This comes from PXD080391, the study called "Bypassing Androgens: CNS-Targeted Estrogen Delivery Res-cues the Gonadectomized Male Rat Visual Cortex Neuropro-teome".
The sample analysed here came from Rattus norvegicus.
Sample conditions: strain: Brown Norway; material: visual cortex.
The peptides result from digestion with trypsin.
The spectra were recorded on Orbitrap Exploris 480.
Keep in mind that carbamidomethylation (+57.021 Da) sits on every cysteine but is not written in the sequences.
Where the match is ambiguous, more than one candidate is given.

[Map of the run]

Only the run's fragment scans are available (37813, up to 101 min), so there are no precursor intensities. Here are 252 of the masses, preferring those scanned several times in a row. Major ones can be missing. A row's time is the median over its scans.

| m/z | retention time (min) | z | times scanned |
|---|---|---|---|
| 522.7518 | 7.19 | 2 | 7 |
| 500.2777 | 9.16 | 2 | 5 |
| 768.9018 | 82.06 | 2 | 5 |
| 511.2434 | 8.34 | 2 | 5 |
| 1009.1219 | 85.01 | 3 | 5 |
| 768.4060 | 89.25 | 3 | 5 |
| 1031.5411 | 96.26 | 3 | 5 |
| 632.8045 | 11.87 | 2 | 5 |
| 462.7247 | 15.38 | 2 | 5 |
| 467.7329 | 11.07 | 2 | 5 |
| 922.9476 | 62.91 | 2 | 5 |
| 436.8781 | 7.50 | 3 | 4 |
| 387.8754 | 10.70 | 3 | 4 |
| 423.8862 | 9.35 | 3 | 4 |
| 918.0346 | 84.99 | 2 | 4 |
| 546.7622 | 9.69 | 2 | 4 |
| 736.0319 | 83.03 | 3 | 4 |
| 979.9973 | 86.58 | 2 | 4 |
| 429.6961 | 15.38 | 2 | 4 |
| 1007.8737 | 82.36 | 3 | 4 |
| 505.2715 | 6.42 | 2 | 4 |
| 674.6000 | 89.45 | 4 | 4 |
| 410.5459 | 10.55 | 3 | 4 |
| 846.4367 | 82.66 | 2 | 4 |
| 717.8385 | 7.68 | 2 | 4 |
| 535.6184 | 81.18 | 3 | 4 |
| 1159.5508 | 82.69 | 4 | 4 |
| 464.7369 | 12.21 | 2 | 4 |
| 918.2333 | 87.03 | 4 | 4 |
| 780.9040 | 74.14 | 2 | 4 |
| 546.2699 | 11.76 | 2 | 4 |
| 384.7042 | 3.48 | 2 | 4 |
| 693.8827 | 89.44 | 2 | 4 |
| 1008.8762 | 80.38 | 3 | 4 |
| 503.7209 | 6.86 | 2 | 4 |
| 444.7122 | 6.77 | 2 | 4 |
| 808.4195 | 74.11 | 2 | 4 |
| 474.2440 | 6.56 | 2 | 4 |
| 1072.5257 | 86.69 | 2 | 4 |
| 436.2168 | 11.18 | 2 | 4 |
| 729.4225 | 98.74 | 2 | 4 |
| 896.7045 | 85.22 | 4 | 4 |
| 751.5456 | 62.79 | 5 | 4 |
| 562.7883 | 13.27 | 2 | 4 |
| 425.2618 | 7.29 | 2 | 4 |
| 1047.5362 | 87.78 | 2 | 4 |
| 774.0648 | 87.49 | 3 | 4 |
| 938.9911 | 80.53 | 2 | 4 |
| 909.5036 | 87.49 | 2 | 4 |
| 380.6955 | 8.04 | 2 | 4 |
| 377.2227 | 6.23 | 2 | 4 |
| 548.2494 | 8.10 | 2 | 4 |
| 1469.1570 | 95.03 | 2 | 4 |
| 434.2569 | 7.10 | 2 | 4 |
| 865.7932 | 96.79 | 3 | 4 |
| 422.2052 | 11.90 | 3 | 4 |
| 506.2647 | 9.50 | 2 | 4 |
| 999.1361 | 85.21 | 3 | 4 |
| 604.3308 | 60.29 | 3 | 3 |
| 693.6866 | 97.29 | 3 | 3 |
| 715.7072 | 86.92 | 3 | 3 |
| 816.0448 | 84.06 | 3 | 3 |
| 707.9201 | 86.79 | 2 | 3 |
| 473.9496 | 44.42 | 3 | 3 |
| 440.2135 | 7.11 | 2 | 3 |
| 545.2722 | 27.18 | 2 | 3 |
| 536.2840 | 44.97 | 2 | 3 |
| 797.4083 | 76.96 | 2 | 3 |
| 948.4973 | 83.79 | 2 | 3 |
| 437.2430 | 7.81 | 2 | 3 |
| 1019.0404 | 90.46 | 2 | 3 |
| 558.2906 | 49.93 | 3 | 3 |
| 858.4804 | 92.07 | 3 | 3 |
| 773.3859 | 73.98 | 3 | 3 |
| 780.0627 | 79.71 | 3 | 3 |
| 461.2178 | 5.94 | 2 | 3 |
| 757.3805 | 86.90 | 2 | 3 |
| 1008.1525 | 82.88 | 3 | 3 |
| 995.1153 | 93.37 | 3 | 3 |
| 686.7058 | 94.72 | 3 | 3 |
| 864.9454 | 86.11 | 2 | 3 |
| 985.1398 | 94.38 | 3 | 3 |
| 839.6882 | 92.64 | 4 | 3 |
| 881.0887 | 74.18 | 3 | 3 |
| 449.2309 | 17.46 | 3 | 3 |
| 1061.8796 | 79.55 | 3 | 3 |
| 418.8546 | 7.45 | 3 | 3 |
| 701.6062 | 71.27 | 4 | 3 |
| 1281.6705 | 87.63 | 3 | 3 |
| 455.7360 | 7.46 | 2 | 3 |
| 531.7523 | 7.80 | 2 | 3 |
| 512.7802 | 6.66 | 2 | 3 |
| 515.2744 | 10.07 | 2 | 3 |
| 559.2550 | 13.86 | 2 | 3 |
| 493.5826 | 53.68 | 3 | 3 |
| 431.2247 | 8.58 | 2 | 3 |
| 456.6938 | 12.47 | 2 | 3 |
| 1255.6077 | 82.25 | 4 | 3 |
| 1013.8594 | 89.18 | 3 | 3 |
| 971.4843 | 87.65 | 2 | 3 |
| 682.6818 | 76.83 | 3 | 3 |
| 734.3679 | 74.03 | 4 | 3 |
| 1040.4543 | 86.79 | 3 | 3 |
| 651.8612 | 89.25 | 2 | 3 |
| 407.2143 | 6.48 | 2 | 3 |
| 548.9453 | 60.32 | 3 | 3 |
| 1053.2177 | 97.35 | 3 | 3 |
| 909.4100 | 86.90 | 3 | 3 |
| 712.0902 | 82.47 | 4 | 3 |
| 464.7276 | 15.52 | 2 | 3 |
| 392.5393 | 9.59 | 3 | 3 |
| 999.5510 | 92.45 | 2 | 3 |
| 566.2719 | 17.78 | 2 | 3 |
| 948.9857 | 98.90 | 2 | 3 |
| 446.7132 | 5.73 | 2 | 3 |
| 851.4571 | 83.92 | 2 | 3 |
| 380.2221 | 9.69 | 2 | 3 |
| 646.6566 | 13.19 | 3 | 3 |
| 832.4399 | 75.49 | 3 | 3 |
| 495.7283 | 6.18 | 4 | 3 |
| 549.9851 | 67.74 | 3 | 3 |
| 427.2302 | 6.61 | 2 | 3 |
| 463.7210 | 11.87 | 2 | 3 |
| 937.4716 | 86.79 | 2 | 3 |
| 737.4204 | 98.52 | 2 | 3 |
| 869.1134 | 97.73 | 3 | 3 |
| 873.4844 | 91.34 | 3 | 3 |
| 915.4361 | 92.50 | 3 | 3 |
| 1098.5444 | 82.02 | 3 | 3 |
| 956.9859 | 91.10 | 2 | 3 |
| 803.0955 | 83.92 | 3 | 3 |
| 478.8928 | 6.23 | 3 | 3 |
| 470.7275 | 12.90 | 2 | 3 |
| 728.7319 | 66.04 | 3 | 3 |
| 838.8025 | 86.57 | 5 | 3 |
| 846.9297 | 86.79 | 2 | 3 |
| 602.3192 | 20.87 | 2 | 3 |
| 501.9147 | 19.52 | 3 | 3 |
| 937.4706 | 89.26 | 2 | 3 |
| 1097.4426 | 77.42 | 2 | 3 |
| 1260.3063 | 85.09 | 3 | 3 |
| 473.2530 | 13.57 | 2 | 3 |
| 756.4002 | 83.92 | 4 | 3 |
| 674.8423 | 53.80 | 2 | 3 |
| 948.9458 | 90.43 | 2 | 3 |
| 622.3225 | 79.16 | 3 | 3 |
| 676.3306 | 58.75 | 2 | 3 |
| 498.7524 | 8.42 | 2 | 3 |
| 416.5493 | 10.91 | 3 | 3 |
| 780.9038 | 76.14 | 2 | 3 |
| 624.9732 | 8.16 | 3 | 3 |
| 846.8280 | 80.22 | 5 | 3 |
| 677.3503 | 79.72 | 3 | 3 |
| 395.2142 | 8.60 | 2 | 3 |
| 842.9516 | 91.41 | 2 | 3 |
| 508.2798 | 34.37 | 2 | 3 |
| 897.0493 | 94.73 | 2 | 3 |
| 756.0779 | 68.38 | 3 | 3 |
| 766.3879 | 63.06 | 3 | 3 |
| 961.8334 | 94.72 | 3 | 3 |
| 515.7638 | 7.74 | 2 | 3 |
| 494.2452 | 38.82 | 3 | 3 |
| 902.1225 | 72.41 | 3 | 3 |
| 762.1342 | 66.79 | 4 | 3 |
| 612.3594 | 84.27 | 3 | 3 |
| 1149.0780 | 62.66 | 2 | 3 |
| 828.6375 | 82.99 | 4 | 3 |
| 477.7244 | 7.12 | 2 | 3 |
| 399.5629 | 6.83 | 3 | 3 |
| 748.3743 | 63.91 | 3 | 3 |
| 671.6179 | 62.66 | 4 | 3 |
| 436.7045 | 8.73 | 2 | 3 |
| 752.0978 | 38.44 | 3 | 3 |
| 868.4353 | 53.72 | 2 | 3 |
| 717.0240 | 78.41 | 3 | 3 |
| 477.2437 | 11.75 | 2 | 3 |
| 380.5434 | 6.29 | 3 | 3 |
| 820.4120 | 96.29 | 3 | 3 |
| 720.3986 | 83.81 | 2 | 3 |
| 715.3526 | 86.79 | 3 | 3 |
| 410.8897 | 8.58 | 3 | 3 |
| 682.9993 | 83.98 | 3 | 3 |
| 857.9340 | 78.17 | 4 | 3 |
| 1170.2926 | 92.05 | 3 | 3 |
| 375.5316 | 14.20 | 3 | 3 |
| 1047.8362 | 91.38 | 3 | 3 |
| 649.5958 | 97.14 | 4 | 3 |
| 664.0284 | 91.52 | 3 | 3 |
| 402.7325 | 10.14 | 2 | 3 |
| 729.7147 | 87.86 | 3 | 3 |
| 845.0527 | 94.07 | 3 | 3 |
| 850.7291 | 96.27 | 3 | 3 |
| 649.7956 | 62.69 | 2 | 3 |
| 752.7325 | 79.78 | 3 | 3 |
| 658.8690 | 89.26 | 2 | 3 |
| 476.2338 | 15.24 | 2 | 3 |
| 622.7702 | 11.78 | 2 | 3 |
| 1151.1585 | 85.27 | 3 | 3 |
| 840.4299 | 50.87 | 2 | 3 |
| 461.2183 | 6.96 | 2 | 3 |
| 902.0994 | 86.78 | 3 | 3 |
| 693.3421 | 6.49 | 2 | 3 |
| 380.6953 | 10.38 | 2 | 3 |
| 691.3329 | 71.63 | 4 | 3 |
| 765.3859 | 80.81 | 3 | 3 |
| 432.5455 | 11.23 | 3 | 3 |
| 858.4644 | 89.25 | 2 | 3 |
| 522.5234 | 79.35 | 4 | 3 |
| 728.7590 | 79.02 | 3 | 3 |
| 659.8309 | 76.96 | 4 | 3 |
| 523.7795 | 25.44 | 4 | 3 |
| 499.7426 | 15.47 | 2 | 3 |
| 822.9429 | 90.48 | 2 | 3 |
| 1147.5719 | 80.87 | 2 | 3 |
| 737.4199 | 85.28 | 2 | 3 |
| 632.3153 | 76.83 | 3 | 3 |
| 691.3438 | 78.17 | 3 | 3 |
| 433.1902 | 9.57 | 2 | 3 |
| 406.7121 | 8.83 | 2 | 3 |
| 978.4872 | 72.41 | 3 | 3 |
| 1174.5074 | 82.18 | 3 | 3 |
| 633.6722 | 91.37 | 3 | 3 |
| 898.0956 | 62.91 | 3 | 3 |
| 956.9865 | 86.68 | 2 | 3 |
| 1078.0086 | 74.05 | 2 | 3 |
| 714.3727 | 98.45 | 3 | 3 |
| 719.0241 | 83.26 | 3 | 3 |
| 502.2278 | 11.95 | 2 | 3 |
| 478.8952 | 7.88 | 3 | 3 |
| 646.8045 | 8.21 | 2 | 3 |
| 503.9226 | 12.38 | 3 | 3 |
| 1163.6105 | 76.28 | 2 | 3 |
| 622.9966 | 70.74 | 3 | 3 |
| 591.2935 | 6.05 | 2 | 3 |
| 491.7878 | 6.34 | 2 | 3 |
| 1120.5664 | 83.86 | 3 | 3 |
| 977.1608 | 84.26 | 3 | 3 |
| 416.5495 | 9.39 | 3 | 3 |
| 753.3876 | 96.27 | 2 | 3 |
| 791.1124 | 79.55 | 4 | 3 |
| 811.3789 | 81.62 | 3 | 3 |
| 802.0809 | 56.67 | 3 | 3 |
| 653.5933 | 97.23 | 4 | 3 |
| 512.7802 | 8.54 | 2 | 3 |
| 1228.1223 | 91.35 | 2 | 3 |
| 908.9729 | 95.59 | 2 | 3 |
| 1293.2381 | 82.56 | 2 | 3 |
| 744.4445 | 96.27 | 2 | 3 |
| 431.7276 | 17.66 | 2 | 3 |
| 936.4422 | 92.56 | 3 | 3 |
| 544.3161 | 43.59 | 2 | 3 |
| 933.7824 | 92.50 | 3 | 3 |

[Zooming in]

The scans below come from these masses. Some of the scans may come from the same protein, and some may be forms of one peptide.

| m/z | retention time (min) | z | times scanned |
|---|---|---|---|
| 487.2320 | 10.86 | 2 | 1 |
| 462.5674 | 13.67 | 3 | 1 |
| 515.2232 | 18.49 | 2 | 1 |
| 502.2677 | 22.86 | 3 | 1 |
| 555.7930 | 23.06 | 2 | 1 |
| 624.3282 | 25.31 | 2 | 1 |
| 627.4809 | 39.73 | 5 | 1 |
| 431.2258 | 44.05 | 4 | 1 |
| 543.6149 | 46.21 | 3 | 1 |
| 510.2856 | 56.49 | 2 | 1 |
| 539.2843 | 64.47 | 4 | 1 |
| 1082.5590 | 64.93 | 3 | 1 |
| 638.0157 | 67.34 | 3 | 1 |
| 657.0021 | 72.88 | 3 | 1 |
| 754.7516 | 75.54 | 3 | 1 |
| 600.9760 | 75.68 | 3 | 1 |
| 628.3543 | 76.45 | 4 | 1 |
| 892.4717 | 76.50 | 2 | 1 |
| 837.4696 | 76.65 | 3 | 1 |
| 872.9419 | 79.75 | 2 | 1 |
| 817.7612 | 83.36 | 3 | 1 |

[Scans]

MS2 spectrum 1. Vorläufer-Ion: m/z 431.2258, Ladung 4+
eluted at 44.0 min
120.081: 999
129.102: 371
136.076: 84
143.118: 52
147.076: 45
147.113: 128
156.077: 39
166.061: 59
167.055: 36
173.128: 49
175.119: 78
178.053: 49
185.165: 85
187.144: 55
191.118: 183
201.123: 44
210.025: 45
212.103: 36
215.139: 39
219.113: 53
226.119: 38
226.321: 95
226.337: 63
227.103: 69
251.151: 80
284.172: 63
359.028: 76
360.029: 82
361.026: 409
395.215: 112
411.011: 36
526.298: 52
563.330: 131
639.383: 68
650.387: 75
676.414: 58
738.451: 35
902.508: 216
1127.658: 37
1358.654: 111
Peak assignments: 175.119 (y1 +R), 395.215 (y6^2+), 902.508 (y7 +I), 1358.654 (y11)
First choice: LIHPDEDISLEERR
Certainty: 0.90
Protein: RCG33491, isoform CRA_a (Zfp207, A6HHB3)

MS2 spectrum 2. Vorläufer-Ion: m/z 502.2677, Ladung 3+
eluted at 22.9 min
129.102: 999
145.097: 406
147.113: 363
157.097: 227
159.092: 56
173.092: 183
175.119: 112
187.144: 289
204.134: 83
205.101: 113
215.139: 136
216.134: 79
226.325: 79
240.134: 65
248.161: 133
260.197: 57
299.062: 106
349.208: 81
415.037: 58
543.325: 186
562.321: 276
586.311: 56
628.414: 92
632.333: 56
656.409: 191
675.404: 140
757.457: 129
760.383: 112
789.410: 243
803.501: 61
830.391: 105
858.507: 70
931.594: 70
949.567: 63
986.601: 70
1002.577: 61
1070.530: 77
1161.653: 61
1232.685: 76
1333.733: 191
Peak assignments: 147.113 (y1 +K), 562.321 (y5), 675.404 (y6 +I), 216.134 (b2 +SK), 830.391 (b7), 129.102 (y1-18)
First choice: SKQLEEDISAKEK
Certainty: 0.90
Protein: Tropomyosin 1 (Tpm1, F7FIS4)

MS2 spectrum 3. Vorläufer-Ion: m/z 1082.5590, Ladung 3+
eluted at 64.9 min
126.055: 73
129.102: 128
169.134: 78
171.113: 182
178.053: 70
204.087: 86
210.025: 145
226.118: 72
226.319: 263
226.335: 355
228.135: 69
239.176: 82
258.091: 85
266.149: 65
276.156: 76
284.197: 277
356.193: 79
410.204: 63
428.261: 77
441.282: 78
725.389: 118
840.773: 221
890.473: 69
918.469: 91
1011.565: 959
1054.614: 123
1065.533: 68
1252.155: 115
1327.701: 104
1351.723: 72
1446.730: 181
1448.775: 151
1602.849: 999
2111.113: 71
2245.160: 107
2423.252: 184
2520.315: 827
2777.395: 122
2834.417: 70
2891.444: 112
Peak assignments: 276.156 (y2 +EK), 1351.723 (y12), 1448.775 (y13 +P), 1602.849 (y15 +PG), 2111.113 (y21), 2423.252 (y25), 2520.315 (y26 +P), 2777.395 (y28 +PC), 2834.417 (y29 +G), 2891.444 (y30 +G), 171.113 (b2 +VA), 284.197 (b3 +L), 129.102 (y1-18), 1252.155 (y26-17^2+), 226.118 (int(GPA)), 258.091 (int(PC)), 266.149 (int(PPA)), 410.204 (int(PPASG))
First choice: VALAGGPCPPASGPASGPVPGPPVERPPLATDEK
Certainty: 0.90
Protein: F-box/LRR-repeat protein 16 (Fbxl16, Q5MJ12)

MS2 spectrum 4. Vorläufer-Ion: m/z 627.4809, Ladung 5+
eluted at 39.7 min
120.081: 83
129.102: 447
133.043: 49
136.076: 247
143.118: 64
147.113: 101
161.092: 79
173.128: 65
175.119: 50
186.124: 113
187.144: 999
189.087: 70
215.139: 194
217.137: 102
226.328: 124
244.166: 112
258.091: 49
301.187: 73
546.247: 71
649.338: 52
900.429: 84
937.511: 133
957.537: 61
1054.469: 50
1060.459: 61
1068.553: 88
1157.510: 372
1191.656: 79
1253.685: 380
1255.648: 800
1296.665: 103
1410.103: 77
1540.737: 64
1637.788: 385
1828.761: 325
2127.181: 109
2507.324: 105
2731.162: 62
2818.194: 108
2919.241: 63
Peak assignments: 147.113 (y1 +K), 244.166 (y2 +P), 301.187 (y3 +G), 900.429 (y8), 1060.459 (y9 +C), 1157.510 (y10 +P), 1828.761 (y15), 2731.162 (y24), 2818.194 (y25 +S), 2919.241 (y26 +T), 215.139 (b2 +TL), 129.102 (y1-18), 187.144 (a2), 161.092 (int(TS-28)), 186.124 (int(GK)), 189.087 (int(TS)), 258.091 (int(PC)), 120.081 (immonium F), 133.043 (immonium C(cam)), 136.076 (immonium Y)
First choice: TLTSGGHAEHEGKPYCNHPCYSAMFGPK
Certainty: 0.90
Protein: Cysteine-rich protein 1 (Crip1, P63255)

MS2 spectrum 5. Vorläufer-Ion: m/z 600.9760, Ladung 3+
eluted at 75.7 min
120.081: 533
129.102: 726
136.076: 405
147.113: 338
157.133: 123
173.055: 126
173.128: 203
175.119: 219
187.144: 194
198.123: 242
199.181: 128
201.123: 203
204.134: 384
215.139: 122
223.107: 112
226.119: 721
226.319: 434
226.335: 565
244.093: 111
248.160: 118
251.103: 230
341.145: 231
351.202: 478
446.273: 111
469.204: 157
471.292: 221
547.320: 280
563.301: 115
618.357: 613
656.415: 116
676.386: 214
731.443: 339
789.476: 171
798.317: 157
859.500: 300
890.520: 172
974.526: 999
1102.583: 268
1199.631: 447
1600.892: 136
Peak assignments: 147.113 (y1 +K), 248.160 (y2 +T), 563.301 (y5 +SDL), 676.386 (y6 +L), 789.476 (y7 +L), 890.520 (y8 +T), 173.055 (b2 +N[Deamidated]G), 798.317 (b8), 129.102 (y1-18)
First choice: N[Deamidated]GGLGHM[Oxidation]NITLLSDLTK
Certainty: 0.85
Protein: Thioredoxin-dependent peroxide reductase, mitochondrial (Prdx3, Q9Z0V6)

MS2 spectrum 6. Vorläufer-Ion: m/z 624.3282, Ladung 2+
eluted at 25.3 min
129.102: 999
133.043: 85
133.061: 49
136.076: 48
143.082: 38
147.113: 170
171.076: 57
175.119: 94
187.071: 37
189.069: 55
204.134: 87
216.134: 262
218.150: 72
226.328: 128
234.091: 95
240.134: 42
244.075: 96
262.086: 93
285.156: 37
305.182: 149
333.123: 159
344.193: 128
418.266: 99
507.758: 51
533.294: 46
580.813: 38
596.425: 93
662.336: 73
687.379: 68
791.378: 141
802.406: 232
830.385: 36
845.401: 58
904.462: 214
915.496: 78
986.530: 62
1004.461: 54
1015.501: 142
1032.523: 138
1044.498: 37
Against scan 2, the neutral mass is about 257.14 Da lighter. Shared peaks include that scan's b2, b7 and y1. Moved by the same mass: that scan's y5 to 305.182 (y3 here), y6 to 418.266 (y4 here).
Peak assignments: 147.113 (y1 +K), 218.150 (y2 +A), 305.182 (y3 +S), 418.266 (y4 +I), 533.294 (y5 +D), 662.336 (y6 +E), 791.378 (y7 +E), 904.462 (y8 +L), 1032.523 (y9 +Q), 580.813 (y10^2+ +K), 216.134 (b2 +SK), 344.193 (b3 +Q), 830.385 (b7), 129.102 (y1-18), 1015.501 (y9-17), 507.758 (y9-18^2+)
First choice: SKQLEEDISAK
Certainty: 0.99
Protein: Tropomyosin 1 (Tpm1, F7FIS4)

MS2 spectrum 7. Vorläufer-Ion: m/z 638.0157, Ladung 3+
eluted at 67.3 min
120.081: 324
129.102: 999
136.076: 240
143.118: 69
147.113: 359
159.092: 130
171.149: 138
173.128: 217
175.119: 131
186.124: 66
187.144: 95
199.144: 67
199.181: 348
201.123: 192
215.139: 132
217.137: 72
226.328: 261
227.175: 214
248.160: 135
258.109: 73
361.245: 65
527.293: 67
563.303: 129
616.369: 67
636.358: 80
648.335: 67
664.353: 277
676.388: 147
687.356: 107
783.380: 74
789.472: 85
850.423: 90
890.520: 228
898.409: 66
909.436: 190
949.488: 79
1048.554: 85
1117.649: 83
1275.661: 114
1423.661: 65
Compared with scan 5, the neutral mass is about 111.12 Da heavier. Recurring here: scan 5's y1, y2, y5, y6, y7 and y8. Shifted by that mass: that scan's b8 to 909.436 (b9 here).
Peak assignments: 147.113 (y1 +K), 248.160 (y2 +T), 361.245 (y3 +L), 563.303 (y5 +SD), 676.388 (y6 +L), 789.472 (y7 +L), 890.520 (y8 +T), 1117.649 (y10 +NI), 527.293 (b6), 664.353 (b7 +H), 909.436 (b9 +MN), 129.102 (y1-18), 636.358 (a7)
First choice: KNGGLGHMNITLLSDLTK
Certainty: 0.99
Protein: Thioredoxin-dependent peroxide reductase, mitochondrial (Prdx3, Q9Z0V6)

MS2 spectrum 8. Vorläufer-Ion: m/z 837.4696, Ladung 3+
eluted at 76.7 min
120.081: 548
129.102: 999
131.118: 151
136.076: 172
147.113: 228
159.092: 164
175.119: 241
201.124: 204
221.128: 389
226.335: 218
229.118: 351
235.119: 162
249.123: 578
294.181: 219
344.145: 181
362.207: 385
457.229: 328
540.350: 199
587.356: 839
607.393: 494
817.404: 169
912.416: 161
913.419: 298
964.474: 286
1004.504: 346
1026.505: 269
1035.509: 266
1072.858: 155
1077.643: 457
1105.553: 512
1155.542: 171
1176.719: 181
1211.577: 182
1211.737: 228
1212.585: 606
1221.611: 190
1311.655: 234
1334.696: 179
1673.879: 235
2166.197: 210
Peak assignments: 147.113 (y1 +K), 607.393 (y5), 1077.643 (y9), 1176.719 (y10 +V), 817.404 (b8), 964.474 (b9 +F), 1221.611 (b11 +KE), 1334.696 (b12 +L), 129.102 (y1-18), 120.081 (immonium F)
First choice: KGSLSTNEFKELVTQQLPHLLK
Certainty: 0.90
Protein: S100 calcium binding protein A13 (S100a13, A0ABK0L907)

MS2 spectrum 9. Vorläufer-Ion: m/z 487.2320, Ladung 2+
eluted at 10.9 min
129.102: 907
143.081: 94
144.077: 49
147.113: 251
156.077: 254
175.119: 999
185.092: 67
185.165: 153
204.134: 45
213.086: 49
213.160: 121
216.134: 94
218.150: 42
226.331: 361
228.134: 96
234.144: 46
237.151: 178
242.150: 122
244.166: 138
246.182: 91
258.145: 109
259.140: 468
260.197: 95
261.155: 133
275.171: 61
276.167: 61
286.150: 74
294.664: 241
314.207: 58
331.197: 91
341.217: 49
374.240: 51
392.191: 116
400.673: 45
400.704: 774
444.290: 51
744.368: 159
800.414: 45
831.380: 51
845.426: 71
Peak assignments: 147.113 (y1 +K), 244.166 (y2 +P), 831.380 (y8), 143.081 (b2 +AA), 129.102 (y1-18)
First choice: AAGDASQEPK
Certainty: 0.90
Protein: High mobility group nucleosome-binding domain-containing protein 5 (Hmgn5, B4F777)

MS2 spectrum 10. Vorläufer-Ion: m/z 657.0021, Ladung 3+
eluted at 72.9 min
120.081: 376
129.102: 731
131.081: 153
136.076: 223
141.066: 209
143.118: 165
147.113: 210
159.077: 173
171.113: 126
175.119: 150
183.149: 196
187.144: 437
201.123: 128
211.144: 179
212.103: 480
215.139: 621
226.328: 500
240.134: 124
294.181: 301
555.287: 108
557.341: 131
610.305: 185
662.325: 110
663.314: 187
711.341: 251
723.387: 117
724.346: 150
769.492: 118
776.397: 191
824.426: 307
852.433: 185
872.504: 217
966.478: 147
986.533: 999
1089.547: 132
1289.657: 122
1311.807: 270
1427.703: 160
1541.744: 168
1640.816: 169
Peak assignments: 147.113 (y1 +K), 294.181 (y2 +F), 724.346 (y6), 966.478 (y8 +EL), 1427.703 (y12), 1541.744 (y13 +N), 1640.816 (y14 +V), 159.077 (b2 +GT), 723.387 (b14^2+), 129.102 (y1-18), 141.066 (b2-18), 212.103 (b3-18), 131.081 (a2), 120.081 (immonium F)
First choice: GTAVVNGEFKELSLDDFK
Certainty: 0.99
Protein: Thioredoxin-dependent peroxide reductase, mitochondrial (Prdx3, Q9Z0V6)

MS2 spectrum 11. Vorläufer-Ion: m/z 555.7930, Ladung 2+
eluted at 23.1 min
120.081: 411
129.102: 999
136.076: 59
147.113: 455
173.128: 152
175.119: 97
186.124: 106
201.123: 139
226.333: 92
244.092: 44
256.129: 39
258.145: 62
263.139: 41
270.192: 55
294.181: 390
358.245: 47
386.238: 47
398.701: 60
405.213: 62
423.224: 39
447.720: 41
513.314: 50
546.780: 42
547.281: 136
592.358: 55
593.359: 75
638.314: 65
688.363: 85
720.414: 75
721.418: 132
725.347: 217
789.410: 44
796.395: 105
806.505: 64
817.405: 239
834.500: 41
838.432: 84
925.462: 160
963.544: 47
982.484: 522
Peak assignments: 147.113 (y1 +K), 294.181 (y2 +F), 423.224 (y3 +E), 638.314 (y5 +TN), 725.347 (y6 +S), 838.432 (y7 +L), 925.462 (y8 +S), 982.484 (y9 +G), 186.124 (b2 +KG), 386.238 (b4 +SL), 688.363 (b7 +STN), 817.405 (b8 +E), 129.102 (y1-18), 405.213 (y3-18), 256.129 (b3-17), 358.245 (a4), 789.410 (a8), 547.281 (parent-17^2+), 173.128 (int(SL-28)), 201.123 (int(SL)), 244.092 (int(NE)), 258.145 (int(GSL)), 120.081 (immonium F)
First choice: KGSLSTNEFK
Certainty: 0.99
Protein: S100 calcium binding protein A13 (S100a13, A0ABK0L907)

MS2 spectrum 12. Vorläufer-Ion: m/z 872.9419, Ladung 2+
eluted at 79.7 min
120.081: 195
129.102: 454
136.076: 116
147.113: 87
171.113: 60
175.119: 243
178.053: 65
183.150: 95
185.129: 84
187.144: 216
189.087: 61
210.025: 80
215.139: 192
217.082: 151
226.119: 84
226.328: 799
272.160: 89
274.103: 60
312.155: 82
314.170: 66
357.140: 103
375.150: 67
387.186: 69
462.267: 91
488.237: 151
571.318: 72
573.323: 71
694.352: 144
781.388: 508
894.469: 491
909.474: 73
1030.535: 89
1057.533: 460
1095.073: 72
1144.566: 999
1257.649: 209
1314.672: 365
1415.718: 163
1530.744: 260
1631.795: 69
Peak assignments: 175.119 (y1 +R), 462.267 (y4 +SSL), 694.352 (y6 +TM), 781.388 (y7 +S), 894.469 (y8 +L), 1057.533 (y9 +Y), 1144.566 (y10 +S), 1257.649 (y11 +L), 1314.672 (y12 +G), 1415.718 (y13 +T), 1530.744 (y14 +D), 1631.795 (y15 +T), 215.139 (b2 +IT), 488.237 (b5 +DTG), 312.155 (b3-18), 187.144 (a2), 171.113 (int(GL)), 189.087 (int(ST)), 217.082 (int(TD)), 272.160 (int(TGL)), 274.103 (int(DTG)), 375.150 (int(TDTG)), 387.186 (int(DTGL)), 136.076 (immonium Y)
First choice: ITDTGLSYLSTMSSLR
Certainty: 0.99
Protein: F-box/LRR-repeat protein 16 (Fbxl16, Q5MJ12)

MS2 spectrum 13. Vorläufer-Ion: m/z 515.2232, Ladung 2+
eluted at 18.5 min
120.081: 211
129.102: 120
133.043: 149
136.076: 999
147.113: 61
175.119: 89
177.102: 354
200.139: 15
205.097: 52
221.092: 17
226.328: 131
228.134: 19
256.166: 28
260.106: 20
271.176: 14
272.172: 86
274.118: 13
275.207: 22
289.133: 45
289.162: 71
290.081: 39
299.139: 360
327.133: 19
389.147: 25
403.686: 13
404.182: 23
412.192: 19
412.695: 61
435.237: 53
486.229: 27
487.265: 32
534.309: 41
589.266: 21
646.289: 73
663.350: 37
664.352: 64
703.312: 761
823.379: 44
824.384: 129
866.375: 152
Peak assignments: 175.119 (y1 +R), 289.162 (y3 +GG), 589.266 (y6 +GNE), 646.289 (y7 +G), 703.312 (y8 +G), 866.375 (y9 +Y), 327.133 (b2 +YY), 299.139 (a2), 221.092 (int(YG)), 136.076 (immonium Y)
First choice: YYGGGNEGGR
Certainty: 0.99
Protein: Heterogeneous nuclear ribonucleoprotein L (Hnrnpl, F1LQ48)

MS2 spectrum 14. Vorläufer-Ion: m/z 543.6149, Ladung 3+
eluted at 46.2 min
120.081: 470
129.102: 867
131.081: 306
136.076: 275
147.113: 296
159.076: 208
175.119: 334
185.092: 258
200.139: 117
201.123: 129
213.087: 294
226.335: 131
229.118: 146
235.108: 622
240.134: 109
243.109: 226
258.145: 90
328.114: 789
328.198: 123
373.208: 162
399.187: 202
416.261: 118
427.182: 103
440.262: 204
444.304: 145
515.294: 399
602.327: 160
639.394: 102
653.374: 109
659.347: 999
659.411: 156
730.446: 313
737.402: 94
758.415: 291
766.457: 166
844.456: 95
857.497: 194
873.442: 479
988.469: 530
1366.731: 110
Peak assignments: 147.113 (y1 +K), 653.374 (y5), 766.457 (y6 +L), 1366.731 (y11), 129.102 (y1-18), 258.145 (y2-17), 235.108 (a2), 120.081 (immonium F)
First choice: DFDDEKILIQHQK
Certainty: 0.90
Protein: RCG33491, isoform CRA_a (Zfp207, A6HHB3)

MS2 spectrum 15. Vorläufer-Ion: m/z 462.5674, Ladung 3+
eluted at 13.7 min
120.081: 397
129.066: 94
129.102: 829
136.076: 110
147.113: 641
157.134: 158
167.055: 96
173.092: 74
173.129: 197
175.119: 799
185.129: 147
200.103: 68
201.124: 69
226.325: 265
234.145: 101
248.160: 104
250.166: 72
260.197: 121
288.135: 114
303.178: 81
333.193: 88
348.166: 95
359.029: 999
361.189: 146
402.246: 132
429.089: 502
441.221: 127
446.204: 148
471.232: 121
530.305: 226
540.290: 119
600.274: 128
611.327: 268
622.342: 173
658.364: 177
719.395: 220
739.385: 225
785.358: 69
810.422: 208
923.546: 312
Peak assignments: 175.119 (y1 +R), 303.178 (y2 +Q), 402.246 (y3 +V), 530.305 (y4 +Q), 658.364 (y6 +GA), 471.232 (b4), 600.274 (b5 +E), 785.358 (b7 +QG)
First choice: GRQEEQGAQVQR
Certainty: 0.99
Protein: Calcium-binding and coiled-coil domain-containing protein 1 (Calcoco1, Q66HR5)
Likely co-fragmented peptide: LAQAVHER, 2+, precursor 462.26. Ions: 185.129 (b2), 441.221 (y3), 540.290 (y4), 611.327 (y5), 739.385 (y6), 810.422 (y7)

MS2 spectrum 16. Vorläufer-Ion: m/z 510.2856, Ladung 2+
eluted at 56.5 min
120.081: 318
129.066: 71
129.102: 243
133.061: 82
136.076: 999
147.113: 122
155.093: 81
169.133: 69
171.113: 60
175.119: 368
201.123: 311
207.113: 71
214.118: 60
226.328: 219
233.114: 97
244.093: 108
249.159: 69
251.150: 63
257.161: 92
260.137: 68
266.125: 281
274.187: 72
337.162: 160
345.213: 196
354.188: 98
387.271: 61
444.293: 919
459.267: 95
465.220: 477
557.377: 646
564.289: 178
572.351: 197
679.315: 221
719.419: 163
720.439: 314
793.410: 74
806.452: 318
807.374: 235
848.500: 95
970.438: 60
Peak assignments: 175.119 (y1 +R), 459.267 (y4 +NVA), 572.351 (y5 +L), 719.419 (y6 +F), 806.452 (y7 +S), 214.118 (b3 +GGV), 120.081 (immonium F)
First choice: GGVSFLNVAR
Certainty: 0.98
Protein: Calcium-binding and coiled-coil domain-containing protein 1 (Calcoco1, Q66HR5)

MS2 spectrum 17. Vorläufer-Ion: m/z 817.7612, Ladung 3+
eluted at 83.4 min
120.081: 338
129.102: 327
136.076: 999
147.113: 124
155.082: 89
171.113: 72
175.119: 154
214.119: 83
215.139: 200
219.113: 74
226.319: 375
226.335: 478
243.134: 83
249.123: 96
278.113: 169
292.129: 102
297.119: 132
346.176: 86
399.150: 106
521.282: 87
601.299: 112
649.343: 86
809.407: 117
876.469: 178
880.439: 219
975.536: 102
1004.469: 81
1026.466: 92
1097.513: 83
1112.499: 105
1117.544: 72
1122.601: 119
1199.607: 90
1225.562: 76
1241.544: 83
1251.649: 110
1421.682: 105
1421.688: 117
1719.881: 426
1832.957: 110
Peak assignments: 175.119 (y1 +R), 521.282 (y5), 649.343 (y6 +Q), 876.469 (y8 +NL), 975.536 (y9 +V), 1122.601 (y10 +F), 1251.649 (y11 +E), 1719.881 (y16), 1832.957 (y17 +L), 243.134 (b2 +EL), 601.299 (b5-18), 215.139 (a2), 155.082 (int(PG)), 214.119 (int(NV)), 219.113 (int(FA)), 278.113 (int(YN)), 120.081 (immonium F), 136.076 (immonium Y)
First choice: ELYNVLPGGEKEFVNLQGFAAR
Certainty: 0.90
Protein: F-box/LRR-repeat protein 16 (Fbxl16, Q5MJ12)

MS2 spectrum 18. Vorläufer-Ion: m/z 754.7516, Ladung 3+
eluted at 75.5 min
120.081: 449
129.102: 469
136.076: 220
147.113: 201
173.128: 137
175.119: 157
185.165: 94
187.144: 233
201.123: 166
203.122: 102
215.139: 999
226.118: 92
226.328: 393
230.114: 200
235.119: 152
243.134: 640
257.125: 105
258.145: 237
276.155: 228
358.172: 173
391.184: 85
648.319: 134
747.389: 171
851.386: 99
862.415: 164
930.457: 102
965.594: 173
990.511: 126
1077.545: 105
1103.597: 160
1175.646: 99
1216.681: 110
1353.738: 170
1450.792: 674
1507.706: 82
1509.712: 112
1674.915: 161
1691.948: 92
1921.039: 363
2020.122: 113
Peak assignments: 147.113 (y1 +K), 276.155 (y2 +E), 391.184 (y3 +D), 648.319 (y6 +GSL), 747.389 (y7 +V), 862.415 (y8 +D), 990.511 (y9 +K), 1103.597 (y10 +L), 1216.681 (y11 +L), 1353.738 (y12 +H), 1450.792 (y13 +P), 1691.948 (y15 +QL), 1921.039 (y17 +TQ), 2020.122 (y18 +V), 243.134 (b2 +EL), 129.102 (y1-18), 258.145 (y2-18), 1674.915 (y15-17), 215.139 (a2), 173.128 (int(VT-28)), 201.123 (int(VT)), 230.114 (int(TQ)), 235.119 (int(PH)), 257.125 (int(QQ)), 358.172 (int(TQQ))
First choice: ELVTQQLPHLLKDVGSLDEK
Certainty: 0.99
Protein: S100 calcium binding protein A13 (S100a13, A0ABK0L907)

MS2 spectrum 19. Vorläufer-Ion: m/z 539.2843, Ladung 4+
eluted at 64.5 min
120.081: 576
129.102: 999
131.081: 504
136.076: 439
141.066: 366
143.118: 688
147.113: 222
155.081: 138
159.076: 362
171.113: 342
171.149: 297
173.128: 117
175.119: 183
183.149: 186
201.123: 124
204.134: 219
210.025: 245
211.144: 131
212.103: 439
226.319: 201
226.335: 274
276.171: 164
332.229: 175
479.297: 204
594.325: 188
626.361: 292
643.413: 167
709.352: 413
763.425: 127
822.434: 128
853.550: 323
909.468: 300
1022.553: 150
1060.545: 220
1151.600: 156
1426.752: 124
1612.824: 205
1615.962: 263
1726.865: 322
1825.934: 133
Relative to scan 10, the neutral mass is about 185.12 Da heavier. The peaks in common include that scan's b2 and y1. Shifted by that mass: that scan's y2 to 479.297 (y4 here), y6 to 909.468 (y8 here), y8 to 1151.600 (y10 here), y12 to 1612.824 (y14 here), y13 to 1726.865 (y15 here).
Peak assignments: 147.113 (y1 +K), 204.134 (y2 +G), 332.229 (y3 +K), 479.297 (y4 +F), 594.325 (y5 +D), 709.352 (y6 +D), 822.434 (y7 +L), 909.468 (y8 +S), 1022.553 (y9 +L), 1151.600 (y10 +E), 1426.752 (y12 +FK), 1612.824 (y14 +GE), 1726.865 (y15 +N), 1825.934 (y16 +V), 159.076 (b2 +GT), 129.102 (y1-18), 141.066 (b2-18), 212.103 (b3-18), 131.081 (a2), 143.118 (int(AV-28)), 171.113 (int(AV)), 173.128 (int(LS-28)), 201.123 (int(LS)), 276.171 (int(FK)), 120.081 (immonium F)
First choice: GTAVVNGEFKELSLDDFKGK
Certainty: 0.99
Protein: Thioredoxin-dependent peroxide reductase, mitochondrial (Prdx3, Q9Z0V6)

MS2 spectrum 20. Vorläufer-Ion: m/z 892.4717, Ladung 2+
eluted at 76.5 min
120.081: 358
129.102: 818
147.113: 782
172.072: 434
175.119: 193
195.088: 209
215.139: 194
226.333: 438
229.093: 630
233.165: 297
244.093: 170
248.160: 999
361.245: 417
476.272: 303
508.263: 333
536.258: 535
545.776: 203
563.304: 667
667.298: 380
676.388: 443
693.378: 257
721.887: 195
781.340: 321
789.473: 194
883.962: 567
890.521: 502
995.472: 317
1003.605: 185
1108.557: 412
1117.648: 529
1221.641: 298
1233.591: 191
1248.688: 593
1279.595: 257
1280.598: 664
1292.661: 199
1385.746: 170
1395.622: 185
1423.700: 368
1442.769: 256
Relative to scan 7, this peptide measures about 128.10 Da lighter. Shared peaks include scan 7's y1, y2, y3, y5, y6, y7, y8 and y10. Shifted by that mass: that scan's b7 to 536.258 (b6 here), b9 to 781.340 (b8 here).
Peak assignments: 147.113 (y1 +K), 248.160 (y2 +T), 361.245 (y3 +L), 476.272 (y4 +D), 563.304 (y5 +S), 676.388 (y6 +L), 789.473 (y7 +L), 890.521 (y8 +T), 1003.605 (y9 +I), 1117.648 (y10 +N), 1248.688 (y11 +M), 1385.746 (y12 +H), 693.378 (y12^2+), 1442.769 (y13 +G), 721.887 (y13^2+), 172.072 (b2 +NG), 229.093 (b3 +G), 536.258 (b6 +LGH), 667.298 (b7 +M), 781.340 (b8 +N), 995.472 (b10 +IT), 1108.557 (b11 +L), 1221.641 (b12 +L), 1423.700 (b14 +SD), 129.102 (y1-18), 545.776 (b11-18^2+), 508.263 (a6), 883.962 (parent-17^2+), 195.088 (int(GH)), 215.139 (int(IT))
First choice: NGGLGHMNITLLSDLTK
Certainty: 0.99
Protein: Thioredoxin-dependent peroxide reductase, mitochondrial (Prdx3, Q9Z0V6)

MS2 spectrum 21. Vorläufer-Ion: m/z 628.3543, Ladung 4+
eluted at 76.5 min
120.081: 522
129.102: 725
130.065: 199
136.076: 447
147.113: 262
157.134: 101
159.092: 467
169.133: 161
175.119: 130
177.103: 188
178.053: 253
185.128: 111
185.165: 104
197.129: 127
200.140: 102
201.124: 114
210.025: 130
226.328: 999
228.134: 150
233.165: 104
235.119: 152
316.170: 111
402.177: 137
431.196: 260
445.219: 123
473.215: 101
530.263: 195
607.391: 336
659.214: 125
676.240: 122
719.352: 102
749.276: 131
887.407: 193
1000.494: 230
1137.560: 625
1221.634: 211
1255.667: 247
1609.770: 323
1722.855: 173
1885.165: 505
The same neutral mass as scan 8, at another charge and at about the same time. Shared peaks include that scan's b11, y1 and y5.
Peak assignments: 147.113 (y1 +K), 607.391 (y5), 1221.634 (b11), 129.102 (y1-18), 228.134 (b5-18^2+), 120.081 (immonium F)
First choice: KGSLSTNEFKELVTQQLPHLLK
Certainty: 0.60
Protein: S100 calcium binding protein A13 (S100a13, A0ABK0L907), if the peptide is right
Likely co-fragmented peptide: WDEMNILATYHPADKDYGLMK, 4+, precursor 628.55. Ions: 676.240 (b5), 1137.560 (y10), 1609.770 (y14), 1722.855 (y15)

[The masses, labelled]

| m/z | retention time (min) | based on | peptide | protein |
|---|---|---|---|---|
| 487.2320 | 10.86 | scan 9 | AAGDASQEPK | Hmgn5 |
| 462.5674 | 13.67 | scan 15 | GRQEEQGAQVQR | Calcoco1 |
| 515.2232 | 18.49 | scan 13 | YYGGGNEGGR | Hnrnpl |
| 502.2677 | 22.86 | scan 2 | SKQLEEDISAKEK | Tpm1 |
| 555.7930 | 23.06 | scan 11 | KGSLSTNEFK | S100a13 |
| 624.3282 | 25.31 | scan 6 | SKQLEEDISAK | Tpm1 |
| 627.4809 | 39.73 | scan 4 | TLTSGGHAEHEGKPYCNHPCYSAMFGPK | Crip1 |
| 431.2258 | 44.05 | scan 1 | LIHPDEDISLEERR | Zfp207 |
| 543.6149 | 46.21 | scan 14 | DFDDEKILIQHQK | Zfp207 |
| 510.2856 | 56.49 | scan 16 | GGVSFLNVAR | Calcoco1 |
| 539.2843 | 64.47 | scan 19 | GTAVVNGEFKELSLDDFKGK | Prdx3 |
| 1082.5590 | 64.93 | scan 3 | VALAGGPCPPASGPASGPVPGPPVERPPLATDEK | Fbxl16 |
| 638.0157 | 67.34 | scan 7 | KNGGLGHMNITLLSDLTK | Prdx3 |
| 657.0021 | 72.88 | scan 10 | GTAVVNGEFKELSLDDFK | Prdx3 |
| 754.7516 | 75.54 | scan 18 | ELVTQQLPHLLKDVGSLDEK | S100a13 |
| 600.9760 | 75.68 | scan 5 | N[Deamidated]GGLGHM[Oxidation]NITLLSDLTK | Prdx3 |
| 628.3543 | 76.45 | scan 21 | KGSLSTNEFKELVTQQLPHLLK (uncertain) | S100a13, if the peptide is right |
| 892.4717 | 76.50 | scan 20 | NGGLGHMNITLLSDLTK | Prdx3 |
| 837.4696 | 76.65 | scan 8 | KGSLSTNEFKELVTQQLPHLLK | S100a13 |
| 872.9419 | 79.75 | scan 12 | ITDTGLSYLSTMSSLR | Fbxl16 |
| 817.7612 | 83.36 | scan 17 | ELYNVLPGGEKEFVNLQGFAAR | Fbxl16 |

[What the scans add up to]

- Scans 1 and 14: 2 peptides of RCG33491, isoform CRA_a (Zfp207, A6HHB3). These scans cover residues 19-31 and 380-393 of its 495 residues.
- Scans 2 and 6: 2 peptides of Tropomyosin 1 (Tpm1, F7FIS4). These scans cover residues 36-48 of its 326 residues.
- Scans 3, 12 and 17: 3 peptides of F-box/LRR-repeat protein 16 (Fbxl16, Q5MJ12). These scans cover residues 67-100, 145-166 and 385-400 of its 479 residues.
- Scans 5, 7, 10, 19 and 20: 4 peptides of Thioredoxin-dependent peroxide reductase, mitochondrial (Prdx3, Q9Z0V6). These scans cover residues 75-94 and 150-167 of its 257 residues.
- Scans 8, 11 and 18: 3 peptides of S100 calcium binding protein A13 (S100a13, A0ABK0L907). These scans cover residues 30-59 of its 98 residues. Scan 21 may belong here too.
- Scans 15 and 16: 2 peptides of Calcium-binding and coiled-coil domain-containing protein 1 (Calcoco1, Q66HR5). These scans cover residues 13-22 and 305-316 of its 691 residues.